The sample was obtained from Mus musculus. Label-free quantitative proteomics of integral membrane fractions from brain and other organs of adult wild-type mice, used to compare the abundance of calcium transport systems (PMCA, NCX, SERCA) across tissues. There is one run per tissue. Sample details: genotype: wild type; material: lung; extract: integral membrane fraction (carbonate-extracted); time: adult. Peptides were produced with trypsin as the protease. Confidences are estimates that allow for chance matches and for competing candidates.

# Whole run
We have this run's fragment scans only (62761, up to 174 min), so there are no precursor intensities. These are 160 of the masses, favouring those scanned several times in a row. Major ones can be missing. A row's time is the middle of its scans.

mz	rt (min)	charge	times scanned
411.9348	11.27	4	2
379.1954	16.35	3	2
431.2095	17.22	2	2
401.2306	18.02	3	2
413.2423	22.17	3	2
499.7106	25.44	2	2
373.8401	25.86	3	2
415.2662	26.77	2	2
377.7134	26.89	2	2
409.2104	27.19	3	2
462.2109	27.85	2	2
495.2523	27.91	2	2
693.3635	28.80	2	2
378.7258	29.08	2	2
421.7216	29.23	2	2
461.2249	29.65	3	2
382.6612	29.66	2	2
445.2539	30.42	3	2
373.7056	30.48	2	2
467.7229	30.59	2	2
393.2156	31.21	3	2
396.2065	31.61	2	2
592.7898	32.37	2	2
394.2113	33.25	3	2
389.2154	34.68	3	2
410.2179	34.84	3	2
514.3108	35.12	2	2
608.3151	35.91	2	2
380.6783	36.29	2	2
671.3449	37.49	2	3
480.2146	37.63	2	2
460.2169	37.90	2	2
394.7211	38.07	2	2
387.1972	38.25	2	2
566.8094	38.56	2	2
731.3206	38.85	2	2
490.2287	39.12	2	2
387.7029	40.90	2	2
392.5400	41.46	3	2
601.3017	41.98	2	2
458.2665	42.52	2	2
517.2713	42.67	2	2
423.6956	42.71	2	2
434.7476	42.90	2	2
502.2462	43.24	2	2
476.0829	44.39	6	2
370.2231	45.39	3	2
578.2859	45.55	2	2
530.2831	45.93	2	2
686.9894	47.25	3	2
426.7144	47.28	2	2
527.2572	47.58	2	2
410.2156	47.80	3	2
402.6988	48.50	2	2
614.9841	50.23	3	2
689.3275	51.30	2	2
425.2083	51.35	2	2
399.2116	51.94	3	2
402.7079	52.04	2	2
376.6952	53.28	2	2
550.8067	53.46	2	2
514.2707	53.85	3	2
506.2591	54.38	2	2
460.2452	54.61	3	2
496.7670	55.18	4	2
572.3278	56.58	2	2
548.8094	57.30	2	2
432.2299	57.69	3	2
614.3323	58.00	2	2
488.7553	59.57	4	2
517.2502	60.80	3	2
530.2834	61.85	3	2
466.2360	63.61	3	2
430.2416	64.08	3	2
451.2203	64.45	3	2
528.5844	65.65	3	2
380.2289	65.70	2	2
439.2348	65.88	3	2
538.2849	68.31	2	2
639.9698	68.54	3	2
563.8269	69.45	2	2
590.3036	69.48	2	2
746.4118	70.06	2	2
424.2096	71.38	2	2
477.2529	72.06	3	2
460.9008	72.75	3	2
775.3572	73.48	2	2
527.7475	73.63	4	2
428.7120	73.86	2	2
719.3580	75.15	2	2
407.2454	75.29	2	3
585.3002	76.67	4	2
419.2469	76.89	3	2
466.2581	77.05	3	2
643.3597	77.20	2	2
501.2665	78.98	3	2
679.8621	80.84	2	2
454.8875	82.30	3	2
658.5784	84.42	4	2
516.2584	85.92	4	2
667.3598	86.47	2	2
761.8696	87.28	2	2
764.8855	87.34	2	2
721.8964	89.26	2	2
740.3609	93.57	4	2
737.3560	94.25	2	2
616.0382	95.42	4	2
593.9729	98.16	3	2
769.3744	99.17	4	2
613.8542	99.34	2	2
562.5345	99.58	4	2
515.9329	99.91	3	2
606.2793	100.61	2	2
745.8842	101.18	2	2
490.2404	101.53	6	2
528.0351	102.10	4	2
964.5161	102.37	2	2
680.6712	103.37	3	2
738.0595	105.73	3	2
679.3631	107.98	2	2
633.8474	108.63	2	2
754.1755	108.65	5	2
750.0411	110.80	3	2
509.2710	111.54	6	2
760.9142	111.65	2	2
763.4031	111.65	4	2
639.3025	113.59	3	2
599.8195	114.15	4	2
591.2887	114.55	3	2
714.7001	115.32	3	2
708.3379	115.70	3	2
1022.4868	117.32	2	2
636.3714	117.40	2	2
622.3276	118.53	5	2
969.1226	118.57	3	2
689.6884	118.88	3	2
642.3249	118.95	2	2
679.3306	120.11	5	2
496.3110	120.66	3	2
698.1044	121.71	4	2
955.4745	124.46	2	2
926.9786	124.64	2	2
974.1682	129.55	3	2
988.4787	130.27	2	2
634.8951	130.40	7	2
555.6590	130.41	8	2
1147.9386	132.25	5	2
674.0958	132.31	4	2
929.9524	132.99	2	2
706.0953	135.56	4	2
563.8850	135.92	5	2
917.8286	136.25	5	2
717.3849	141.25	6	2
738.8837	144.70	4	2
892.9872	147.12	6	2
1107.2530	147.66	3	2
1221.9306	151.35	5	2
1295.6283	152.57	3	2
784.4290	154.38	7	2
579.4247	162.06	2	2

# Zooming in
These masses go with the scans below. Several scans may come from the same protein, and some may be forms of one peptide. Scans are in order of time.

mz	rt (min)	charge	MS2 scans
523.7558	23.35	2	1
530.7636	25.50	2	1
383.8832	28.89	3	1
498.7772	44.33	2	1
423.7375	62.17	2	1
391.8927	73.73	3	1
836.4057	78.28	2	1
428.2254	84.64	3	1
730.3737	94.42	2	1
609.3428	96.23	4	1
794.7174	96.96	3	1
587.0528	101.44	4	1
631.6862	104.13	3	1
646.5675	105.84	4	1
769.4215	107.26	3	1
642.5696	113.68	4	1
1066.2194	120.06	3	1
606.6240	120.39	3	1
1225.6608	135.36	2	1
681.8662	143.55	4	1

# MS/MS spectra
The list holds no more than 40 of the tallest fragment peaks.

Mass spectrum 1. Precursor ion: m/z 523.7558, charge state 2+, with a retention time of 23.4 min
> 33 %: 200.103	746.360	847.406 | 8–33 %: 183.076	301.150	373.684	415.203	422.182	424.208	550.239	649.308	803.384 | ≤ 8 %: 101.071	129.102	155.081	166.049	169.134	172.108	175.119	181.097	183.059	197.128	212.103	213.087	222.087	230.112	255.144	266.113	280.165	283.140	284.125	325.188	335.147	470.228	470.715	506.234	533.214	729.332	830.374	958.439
Ranking:
1) AQTPVQSC[+57.0215]R (99%)
Ion assignments: 175.12 is y1 | 335.15 is y2 | 422.18 is y3 | 550.24 is y4 | 649.31 is y5 | 746.36 is y6 | 373.68 is y6^2 | 847.41 is y7 | 424.21 is y7^2 | 200.10 is b2 | 301.15 is b3 | 533.21 is y4-17 | 729.33 is y6-17 | 830.37 is y7-17 | 415.20 is y7-18^2 | 958.44 is y8-17 | 183.08 is b2-17 | 283.14 is b3-18 | 284.13 is b3-17 | 172.11 is a2 | 169.13 is internal-PV-28 | 197.13 is internal-PV | 212.10 is internal-QT-18 | 230.11 is internal-QT | 325.19 is internal-PVQ | 101.07 is immonium Q

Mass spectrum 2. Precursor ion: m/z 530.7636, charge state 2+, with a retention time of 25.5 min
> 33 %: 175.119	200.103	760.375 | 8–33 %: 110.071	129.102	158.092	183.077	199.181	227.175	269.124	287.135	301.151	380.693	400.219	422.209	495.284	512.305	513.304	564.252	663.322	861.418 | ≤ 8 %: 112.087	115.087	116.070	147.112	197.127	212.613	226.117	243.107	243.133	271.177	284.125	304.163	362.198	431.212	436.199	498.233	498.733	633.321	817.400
Compared with scan 1, the neutral mass is about 14.02 Da heavier. The peaks in common include scan 1's b2, b3 and y1. Moved by the same mass, divided by the ion's charge: that scan's y3 to 436.20, y4 to 564.25, y5 to 663.32, y6 to 760.38, y6^2 to 380.69.
Ranking:
1) AQTPVQSC[+71.0371]R (75%)
2) something unlisted (25%)
Ion assignments: 175.12 is y1 | 436.20 is y3 | 564.25 is y4 | 663.32 is y5 | 760.38 is y6 | 380.69 is y6^2 | 861.42 is y7 | 431.21 is y7^2 | 200.10 is b2 | 301.15 is b3 | 158.09 is y1-17 | 422.21 is y7-18^2 | 183.08 is b2-17 | 284.13 is b3-17 | 197.13 is internal-PV | 112.09 is immonium R-17

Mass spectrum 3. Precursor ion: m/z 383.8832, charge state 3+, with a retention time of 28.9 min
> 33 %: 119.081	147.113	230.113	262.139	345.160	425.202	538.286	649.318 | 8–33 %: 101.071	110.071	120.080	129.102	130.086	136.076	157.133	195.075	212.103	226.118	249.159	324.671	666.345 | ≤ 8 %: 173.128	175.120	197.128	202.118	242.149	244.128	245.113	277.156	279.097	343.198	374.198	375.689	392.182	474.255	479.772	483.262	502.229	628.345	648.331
Ranking:
1) ALSLHTAHATK (90%)
Ion assignments: 147.11 is y1 | 628.35 is y6 | 483.26 is y9^2 | 129.10 is y1-18 | 130.09 is y1-17 | 374.20 is y7-18^2 | 474.26 is y9-18^2 | 157.13 is a2 | 110.07 is immonium H

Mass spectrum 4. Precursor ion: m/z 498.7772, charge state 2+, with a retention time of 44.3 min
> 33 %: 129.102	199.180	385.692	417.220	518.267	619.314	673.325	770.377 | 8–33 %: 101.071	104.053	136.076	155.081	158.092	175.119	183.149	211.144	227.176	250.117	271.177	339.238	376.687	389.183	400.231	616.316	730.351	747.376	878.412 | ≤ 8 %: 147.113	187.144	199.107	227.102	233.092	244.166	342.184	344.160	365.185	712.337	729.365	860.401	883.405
Ranking:
1) ILPGSEAGPR (99%)
Ion assignments: 175.12 is y1 | 400.23 is y4 | 616.32 is y6 | 673.33 is y7 | 770.38 is y8 | 385.69 is y8^2 | 227.18 is b2 | 158.09 is y1-17 | 376.69 is y8-18^2 | 199.18 is a2 | 155.08 is internal-PG | 183.15 is internal-LP-28 | 211.14 is internal-LP

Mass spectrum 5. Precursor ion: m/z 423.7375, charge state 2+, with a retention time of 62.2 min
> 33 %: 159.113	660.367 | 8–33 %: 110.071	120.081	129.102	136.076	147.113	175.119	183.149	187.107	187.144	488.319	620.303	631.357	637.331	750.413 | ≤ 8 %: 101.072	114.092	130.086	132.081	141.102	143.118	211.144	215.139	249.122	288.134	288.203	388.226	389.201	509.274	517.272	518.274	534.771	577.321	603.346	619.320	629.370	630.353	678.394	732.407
Ranking:
1) SVGDSLLR (99%)
Ion assignments: 175.12 is y1 | 288.20 is y2 | 488.32 is y4 | 603.35 is y5 | 660.37 is y6 | 187.11 is b2 | 159.11 is a2

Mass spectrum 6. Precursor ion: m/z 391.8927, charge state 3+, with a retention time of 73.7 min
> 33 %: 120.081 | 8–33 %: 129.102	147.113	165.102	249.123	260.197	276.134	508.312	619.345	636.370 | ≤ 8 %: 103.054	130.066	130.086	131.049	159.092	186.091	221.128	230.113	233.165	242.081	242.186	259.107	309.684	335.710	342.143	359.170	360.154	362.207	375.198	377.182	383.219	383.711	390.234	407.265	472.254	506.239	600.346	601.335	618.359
Ranking:
1) KQILDWAATK (60%)
2) RRSASQDLIK (5%)
3) something unlisted (35%)
Ion assignments (first sequence): 147.11 is y1 | 390.23 is y4 | 129.10 is y1-18 | 130.09 is y1-17 | 120.08 is b2-18^2 | 233.17 is b4-18^2 | 383.71 is b6-18^2 | 159.09 is immonium W

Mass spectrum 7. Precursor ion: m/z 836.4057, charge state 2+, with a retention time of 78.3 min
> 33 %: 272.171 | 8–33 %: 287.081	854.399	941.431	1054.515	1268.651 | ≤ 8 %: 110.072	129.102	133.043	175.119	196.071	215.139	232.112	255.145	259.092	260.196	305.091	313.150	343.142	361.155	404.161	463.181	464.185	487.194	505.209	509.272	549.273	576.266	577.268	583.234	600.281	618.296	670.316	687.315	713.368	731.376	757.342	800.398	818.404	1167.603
Ranking:
1) GSC[+57.0215]VTLLSPSPEGDPR (99%)
Ion assignments: 175.12 is y1 | 272.17 is y2 | 670.32 is y6 | 757.34 is y7 | 854.40 is y8 | 941.43 is y9 | 1054.52 is y10 | 1167.60 is y11 | 1268.65 is y12 | 305.09 is b3 | 404.16 is b4 | 505.21 is b5 | 618.30 is b6 | 731.38 is b7 | 818.40 is b8 | 255.15 is y2-17 | 287.08 is b3-18 | 487.19 is b5-18 | 600.28 is b6-18 | 713.37 is b7-18 | 800.40 is b8-18 | 215.14 is internal-TL | 343.14 is internal-C[+57.0215]VT-18 | 361.16 is internal-C[+57.0215]VT | 583.23 is internal-PSPEGD | 133.04 is immonium C(cam)

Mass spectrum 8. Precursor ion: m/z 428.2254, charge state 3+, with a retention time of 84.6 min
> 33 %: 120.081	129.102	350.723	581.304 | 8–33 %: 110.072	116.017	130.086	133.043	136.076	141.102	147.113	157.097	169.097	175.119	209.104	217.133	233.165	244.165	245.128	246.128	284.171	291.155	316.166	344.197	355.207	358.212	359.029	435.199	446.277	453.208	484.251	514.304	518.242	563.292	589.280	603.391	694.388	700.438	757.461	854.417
Ranking:
1) APFLC[+57.0215]LPEAHK (99%)
Ion assignments: 147.11 is y1 | 284.17 is y2 | 355.21 is y3 | 484.25 is y4 | 581.30 is y5 | 291.16 is y5^2 | 694.39 is y6 | 854.42 is y7 | 169.10 is b2 | 316.17 is b3 | 589.28 is b5 | 129.10 is y1-18 | 130.09 is y1-17 | 563.29 is y5-18 | 141.10 is a2 | 209.10 is internal-AH | 217.13 is internal-PF-28 | 245.13 is internal-PF | 358.21 is internal-PFL | 435.20 is internal-PEAH | 518.24 is internal-PFLC[+57.0215] | 110.07 is immonium H | 120.08 is immonium F | 133.04 is immonium C(cam)

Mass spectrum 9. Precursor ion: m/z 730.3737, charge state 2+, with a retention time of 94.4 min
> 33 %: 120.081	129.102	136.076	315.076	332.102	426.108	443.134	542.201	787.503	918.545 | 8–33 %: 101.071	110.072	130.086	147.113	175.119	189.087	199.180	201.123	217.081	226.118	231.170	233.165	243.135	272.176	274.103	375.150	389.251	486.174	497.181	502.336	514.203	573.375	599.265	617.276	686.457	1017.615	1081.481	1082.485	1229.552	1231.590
Ranking:
1) C[+39.9949]GNQVMTLALNKK (70%)
2) something unlisted (30%)
Ion assignments: 147.11 is y1 | 389.25 is y3 | 502.34 is y4 | 573.38 is y5 | 686.46 is y6 | 787.50 is y7 | 918.55 is y8 | 1017.62 is y9 | 315.08 is b3 | 443.13 is b4 | 542.20 is b5 | 129.10 is y1-18 | 130.09 is y1-17 | 426.11 is b4-17 | 101.07 is immonium Q

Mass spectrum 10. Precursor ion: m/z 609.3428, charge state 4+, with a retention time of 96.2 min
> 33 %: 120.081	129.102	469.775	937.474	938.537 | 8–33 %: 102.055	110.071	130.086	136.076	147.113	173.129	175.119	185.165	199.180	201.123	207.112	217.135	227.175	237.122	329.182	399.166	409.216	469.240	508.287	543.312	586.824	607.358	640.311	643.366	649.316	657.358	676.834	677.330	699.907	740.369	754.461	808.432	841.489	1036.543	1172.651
Ranking:
1) VTAHVVSNEVIISFPSGSPPLRK (99%)
Ion assignments: 147.11 is y1 | 754.46 is y7 | 841.49 is y8 | 938.54 is y9 | 469.78 is y9^2 | 543.31 is y10^2 | 1172.65 is y11 | 586.82 is y11^2 | 643.37 is y12^2 | 699.91 is y13^2 | 201.12 is b2 | 409.22 is b4 | 508.29 is b5 | 607.36 is b6 | 808.43 is b8 | 937.47 is b9 | 469.24 is b9^2 | 1036.54 is b10 | 129.10 is y1-18 | 130.09 is y1-17 | 173.13 is a2 | 199.18 is internal-II-28 | 227.18 is internal-II | 102.06 is immonium E | 110.07 is immonium H | 120.08 is immonium F

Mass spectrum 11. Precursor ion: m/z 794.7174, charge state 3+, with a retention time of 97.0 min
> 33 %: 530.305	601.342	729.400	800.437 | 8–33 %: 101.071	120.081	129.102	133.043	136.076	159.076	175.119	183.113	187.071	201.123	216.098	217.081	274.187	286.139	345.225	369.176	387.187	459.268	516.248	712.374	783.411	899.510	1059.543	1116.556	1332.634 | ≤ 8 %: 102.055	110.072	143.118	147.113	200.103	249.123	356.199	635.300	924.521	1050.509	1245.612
Ranking:
1) GEVTFTTSQVSEGC[+57.0215]VAQAANAVR (99%)
Ion assignments: 175.12 is y1 | 274.19 is y2 | 345.23 is y3 | 459.27 is y4 | 530.31 is y5 | 601.34 is y6 | 729.40 is y7 | 800.44 is y8 | 899.51 is y9 | 1059.54 is y10 | 1116.56 is y11 | 1245.61 is y12 | 1332.63 is y13 | 187.07 is b2 | 286.14 is b3 | 387.19 is b4 | 635.30 is b6 | 1050.51 is b10 | 712.37 is y7-17 | 783.41 is y8-17 | 369.18 is b4-18 | 516.25 is b5-18 | 159.08 is a2 | 183.11 is internal-VT-18 | 200.10 is internal-AQ | 201.12 is internal-VT | 216.10 is internal-SQ | 217.08 is internal-SE | 249.12 is internal-TF | 101.07 is immonium Q | 102.06 is immonium E | 120.08 is immonium F | 133.04 is immonium C(cam)

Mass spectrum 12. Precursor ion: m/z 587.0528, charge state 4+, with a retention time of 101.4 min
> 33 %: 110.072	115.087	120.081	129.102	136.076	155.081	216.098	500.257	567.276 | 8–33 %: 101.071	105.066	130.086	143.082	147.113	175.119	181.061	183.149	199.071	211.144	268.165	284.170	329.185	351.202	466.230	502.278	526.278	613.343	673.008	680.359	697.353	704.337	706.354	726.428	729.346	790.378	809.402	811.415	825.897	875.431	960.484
Ranking:
1) SQLPGIVAGGRDDLYVSDAFHK (90%)
Ion assignments: 147.11 is y1 | 284.17 is y2 | 502.28 is y4 | 704.34 is y6 | 790.38 is y14^2 | 825.90 is y15^2 | 875.43 is y16^2 | 960.48 is y18^2 | 673.01 is y19^3 | 216.10 is b2 | 329.19 is b3 | 129.10 is y1-18 | 130.09 is y1-17 | 199.07 is b2-17 | 466.23 is b5-17 | 155.08 is internal-PG | 183.15 is internal-LP-28 | 211.14 is internal-LP | 268.17 is internal-LPG | 101.07 is immonium Q | 110.07 is immonium H | 120.08 is immonium F | 136.08 is immonium Y
Probably mixed in: AAQDSDLVKHEVDQELTDGFK/4 at m/z 587.04, with 143.08 is b2 | 351.20 is y3 | 567.28 is y5 | 680.36 is y6 | 809.40 is y7

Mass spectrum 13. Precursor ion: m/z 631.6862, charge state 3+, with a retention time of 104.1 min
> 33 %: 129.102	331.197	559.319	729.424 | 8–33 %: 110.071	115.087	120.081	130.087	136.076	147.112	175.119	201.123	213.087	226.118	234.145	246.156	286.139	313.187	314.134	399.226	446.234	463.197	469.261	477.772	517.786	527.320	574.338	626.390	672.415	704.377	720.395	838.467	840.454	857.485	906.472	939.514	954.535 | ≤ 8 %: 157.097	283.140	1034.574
Ranking:
1) VKGVELPDTPQGLIAEAR (98%)
Ion assignments: 175.12 is y1 | 246.16 is y2 | 446.23 is y4 | 559.32 is y5 | 729.42 is y7 | 857.49 is y8 | 954.54 is y9 | 477.77 is y9^2 | 626.39 is b6 | 838.47 is b8 | 939.51 is b9 | 840.45 is y8-17 | 469.26 is y9-17^2 | 129.10 is internal-GV-28 | 157.10 is internal-GV | 213.09 is internal-PD | 226.12 is internal-PQ | 283.14 is internal-PQG | 286.14 is internal-GVE | 314.13 is internal-PDT | 399.23 is internal-GVEL

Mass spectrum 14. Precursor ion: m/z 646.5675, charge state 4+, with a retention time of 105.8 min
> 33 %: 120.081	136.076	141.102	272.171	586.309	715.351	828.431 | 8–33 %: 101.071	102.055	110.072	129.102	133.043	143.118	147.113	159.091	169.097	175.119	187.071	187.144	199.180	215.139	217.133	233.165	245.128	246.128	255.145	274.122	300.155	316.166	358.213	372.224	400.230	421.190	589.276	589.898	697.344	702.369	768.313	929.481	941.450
Against scan 8, this peptide measures about 1300.59 Da heavier. Recurring here: that scan's b2, b3 and b5. Shifted by that mass, divided by the ion's charge: scan 8's y5^2 to 941.45 (y16^2 here).
Ranking:
1) APFLC[+57.0215]LPEAHKDM[+15.9949]GATLEWQPR (99%)
Ion assignments: 175.12 is y1 | 272.17 is y2 | 400.23 is y3 | 586.31 is y4 | 715.35 is y5 | 828.43 is y6 | 929.48 is y7 | 941.45 is y16^2 | 169.10 is b2 | 316.17 is b3 | 589.28 is b5 | 702.37 is b6 | 255.15 is y2-17 | 697.34 is y5-18 | 141.10 is a2 | 187.14 is internal-TL-28 | 215.14 is internal-TL | 217.13 is internal-PF-28 | 245.13 is internal-PF | 246.13 is internal-LC[+57.0215]-28 | 274.12 is internal-LC[+57.0215] | 358.21 is internal-PFL | 421.19 is internal-FLC[+57.0215] | 101.07 is immonium Q | 102.06 is immonium E | 110.07 is immonium H | 120.08 is immonium F | 133.04 is immonium C(cam) | 159.09 is immonium W

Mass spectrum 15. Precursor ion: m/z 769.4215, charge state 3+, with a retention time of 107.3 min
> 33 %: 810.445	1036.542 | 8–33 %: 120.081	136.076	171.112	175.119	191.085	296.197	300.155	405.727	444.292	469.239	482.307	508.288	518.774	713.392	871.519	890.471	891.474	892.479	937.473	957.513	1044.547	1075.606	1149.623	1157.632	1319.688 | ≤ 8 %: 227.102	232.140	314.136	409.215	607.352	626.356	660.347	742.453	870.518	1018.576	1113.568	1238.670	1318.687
Relative to scan 10, the neutral mass is about 128.10 Da lighter. Shared peaks include that scan's b4, b5, b6, b9, b9^2 and b10. Moved by the same mass, divided by the ion's charge: scan 10's y7 to 626.36 (y6 here), y8 to 713.39 (y7 here), y9 to 810.45 (y8 here), y9^2 to 405.73 (y8^2 here), y11 to 1044.55 (y10 here).
Ranking:
1) VTAHVVSNEVIISFPSGSPPLR (99%)
Ion assignments: 175.12 is y1 | 482.31 is y4 | 626.36 is y6 | 713.39 is y7 | 810.45 is y8 | 405.73 is y8^2 | 957.51 is y9 | 1044.55 is y10 | 1157.63 is y11 | 409.22 is b4 | 508.29 is b5 | 607.35 is b6 | 937.47 is b9 | 469.24 is b9^2 | 1036.54 is b10 | 518.77 is b10^2 | 1149.62 is b11 | 891.47 is y17-17^2 | 120.08 is immonium F

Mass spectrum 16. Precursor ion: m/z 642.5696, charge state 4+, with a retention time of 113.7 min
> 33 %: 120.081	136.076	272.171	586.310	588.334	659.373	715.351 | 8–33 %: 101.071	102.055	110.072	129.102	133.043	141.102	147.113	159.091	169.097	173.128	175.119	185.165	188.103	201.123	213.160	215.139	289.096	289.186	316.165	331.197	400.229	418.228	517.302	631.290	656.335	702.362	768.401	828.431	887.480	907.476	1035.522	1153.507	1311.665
Compared with scan 14, the neutral mass is about 15.99 Da lighter. Recurring here: scan 14's b3, b6, y1, y2, y3, y4, y5 and y6.
Ranking:
1) APFLC[+57.0215]LPEAHKDMGATLEWQPR (90%)
Ion assignments: 175.12 is y1 | 272.17 is y2 | 400.23 is y3 | 586.31 is y4 | 715.35 is y5 | 828.43 is y6 | 169.10 is b2 | 316.17 is b3 | 702.36 is b6 | 141.10 is a2 | 215.14 is internal-TL | 101.07 is immonium Q | 102.06 is immonium E | 110.07 is immonium H | 120.08 is immonium F | 133.04 is immonium C(cam) | 159.09 is immonium W

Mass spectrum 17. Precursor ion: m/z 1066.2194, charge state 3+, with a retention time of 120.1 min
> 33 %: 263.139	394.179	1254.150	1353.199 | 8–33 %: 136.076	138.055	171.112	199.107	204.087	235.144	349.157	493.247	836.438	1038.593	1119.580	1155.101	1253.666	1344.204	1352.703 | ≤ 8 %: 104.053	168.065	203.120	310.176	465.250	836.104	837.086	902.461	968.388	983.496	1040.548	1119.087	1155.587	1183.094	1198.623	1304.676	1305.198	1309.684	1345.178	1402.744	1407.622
Ranking:
1) VYMVPTPTAGTLSC[+57.0215]NLALRPSTLSQEVYK (90%)
Ion assignments: 310.18 is y2 | 983.50 is y17^2 | 1119.09 is y20^2 | 1352.70 is y25^2 | 263.14 is b2 | 394.18 is b3 | 493.25 is b4 | 235.14 is a2 | 465.25 is a4 | 171.11 is internal-PT-28 | 199.11 is internal-PT | 104.05 is immonium M | 136.08 is immonium Y | 1119.58 is y20^2 M+1

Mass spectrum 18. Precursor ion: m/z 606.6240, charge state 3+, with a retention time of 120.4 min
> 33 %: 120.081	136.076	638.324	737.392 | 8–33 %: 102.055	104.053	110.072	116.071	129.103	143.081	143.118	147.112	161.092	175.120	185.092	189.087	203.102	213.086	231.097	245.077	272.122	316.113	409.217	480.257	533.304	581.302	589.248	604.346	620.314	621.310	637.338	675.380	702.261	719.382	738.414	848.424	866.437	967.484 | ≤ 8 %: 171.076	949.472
Ranking:
1) STTTTDMITEVGTAFSR (99%)
Ion assignments: 175.12 is y1 | 409.22 is y3 | 480.26 is y4 | 581.30 is y5 | 638.32 is y6 | 737.39 is y7 | 866.44 is y8 | 967.48 is y9 | 189.09 is b2 | 620.31 is y6-18 | 719.38 is y7-18 | 848.42 is y8-18 | 949.47 is y9-18 | 171.08 is b2-18 | 272.12 is b3-18 | 589.25 is b6-18 | 161.09 is a2 | 185.09 is internal-TT-18 | 203.10 is internal-TT | 213.09 is internal-TE-18 | 231.10 is internal-TE | 102.06 is immonium E | 104.05 is immonium M | 120.08 is immonium F

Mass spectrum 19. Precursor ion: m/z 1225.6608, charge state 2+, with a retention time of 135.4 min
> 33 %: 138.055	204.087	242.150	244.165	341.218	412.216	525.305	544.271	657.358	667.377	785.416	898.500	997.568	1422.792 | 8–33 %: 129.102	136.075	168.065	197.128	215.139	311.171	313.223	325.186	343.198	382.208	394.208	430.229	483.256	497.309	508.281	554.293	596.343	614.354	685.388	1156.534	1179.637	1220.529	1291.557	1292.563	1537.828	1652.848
Ranking:
1) GAITSIAALDDPQSIVLQLGQDPK (99%)
Ion assignments: 244.17 is y2 | 544.27 is y5 | 657.36 is y6 | 785.42 is y7 | 898.50 is y8 | 997.57 is y9 | 1422.79 is y13 | 1537.83 is y14 | 1652.85 is y15 | 242.15 is b3 | 343.20 is b4 | 430.23 is b5 | 614.35 is b7 | 685.39 is b8 | 129.10 is y1-18 | 325.19 is b4-18 | 412.22 is b5-18 | 525.31 is b6-18 | 596.34 is b7-18 | 667.38 is b8-18 | 197.13 is internal-IT-18 | 215.14 is internal-IT | 341.22 is internal-VLQ

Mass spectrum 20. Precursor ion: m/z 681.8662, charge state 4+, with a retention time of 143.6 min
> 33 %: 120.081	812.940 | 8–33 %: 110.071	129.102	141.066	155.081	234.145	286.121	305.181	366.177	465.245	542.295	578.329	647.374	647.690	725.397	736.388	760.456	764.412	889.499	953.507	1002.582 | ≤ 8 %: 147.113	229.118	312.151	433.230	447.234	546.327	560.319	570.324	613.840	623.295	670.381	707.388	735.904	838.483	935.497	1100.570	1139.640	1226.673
Ranking:
1) EVHVLFLDFPGMLSHLELTLQASK (99%)
Ion assignments: 147.11 is y1 | 234.15 is y2 | 305.18 is y3 | 546.33 is y5 | 647.37 is y6 | 760.46 is y7 | 889.50 is y8 | 1002.58 is y9 | 1139.64 is y10 | 570.32 is y10^2 | 1226.67 is y11 | 613.84 is y11^2 | 670.38 is y12^2 | 735.90 is y13^2 | 764.41 is y14^2 | 812.94 is y15^2 | 542.30 is y15^3 | 229.12 is b2 | 366.18 is b3 | 465.25 is b4 | 578.33 is b5 | 725.40 is b6 | 838.48 is b7 | 953.51 is b8 | 1100.57 is b9 | 129.10 is y1-18 | 447.23 is b4-18 | 560.32 is b5-18 | 707.39 is b6-18 | 935.50 is b8-18 | 155.08 is internal-PG | 286.12 is internal-PGM | 623.30 is internal-PGMLSH | 110.07 is immonium H | 120.08 is immonium F

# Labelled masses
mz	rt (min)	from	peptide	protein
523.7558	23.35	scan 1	AQTPVQSC[+57.0215]R	Eng
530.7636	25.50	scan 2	AQTPVQSC[+71.0371]R (uncertain)	Eng, if the peptide is right
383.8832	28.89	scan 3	ALSLHTAHATK	Naxd
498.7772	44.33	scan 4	ILPGSEAGPR	Eng
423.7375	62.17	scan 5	SVGDSLLR	Igf2r
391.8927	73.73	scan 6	KQILDWAATK (uncertain)	Eng, if the peptide is right
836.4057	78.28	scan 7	GSC[+57.0215]VTLLSPSPEGDPR	Eng
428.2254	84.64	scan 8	APFLC[+57.0215]LPEAHK	Eng
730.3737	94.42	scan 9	C[+39.9949]GNQVMTLALNKK (uncertain)	Eng, if the peptide is right
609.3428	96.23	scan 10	VTAHVVSNEVIISFPSGSPPLRK	Eng
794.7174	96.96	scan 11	GEVTFTTSQVSEGC[+57.0215]VAQAANAVR	Eng
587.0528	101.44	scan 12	SQLPGIVAGGRDDLYVSDAFHK	Serpinc1
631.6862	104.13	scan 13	VKGVELPDTPQGLIAEAR	Eng
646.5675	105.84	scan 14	APFLC[+57.0215]LPEAHKDM[+15.9949]GATLEWQPR	Eng
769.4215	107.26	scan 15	VTAHVVSNEVIISFPSGSPPLR	Eng
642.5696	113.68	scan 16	APFLC[+57.0215]LPEAHKDMGATLEWQPR	Eng
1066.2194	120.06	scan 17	VYMVPTPTAGTLSC[+57.0215]NLALRPSTLSQEVYK	Eng
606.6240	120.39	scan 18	STTTTDMITEVGTAFSR	Naxd
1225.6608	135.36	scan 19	GAITSIAALDDPQSIVLQLGQDPK	Eng
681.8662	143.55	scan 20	EVHVLFLDFPGMLSHLELTLQASK	Eng

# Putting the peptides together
- Scans 1, 4, 7, 8, 10, 11, 13, 14, 15, 16, 17, 19 and 20: 12 peptides of Endoglin (Eng, Q63961). These scans cover residues 41-87, 156-210, 225-234, 287-304, 416-438, 514-529 and 536-564 of its 653 residues. Scans 2, 6 and 9 may belong here too.
- Scans 3 and 18: 2 peptides of ATP-dependent (S)-NAD(P)H-hydrate dehydratase (Naxd, Q9CZ42). These scans cover residues 34-44 and 323-339 of its 343 residues.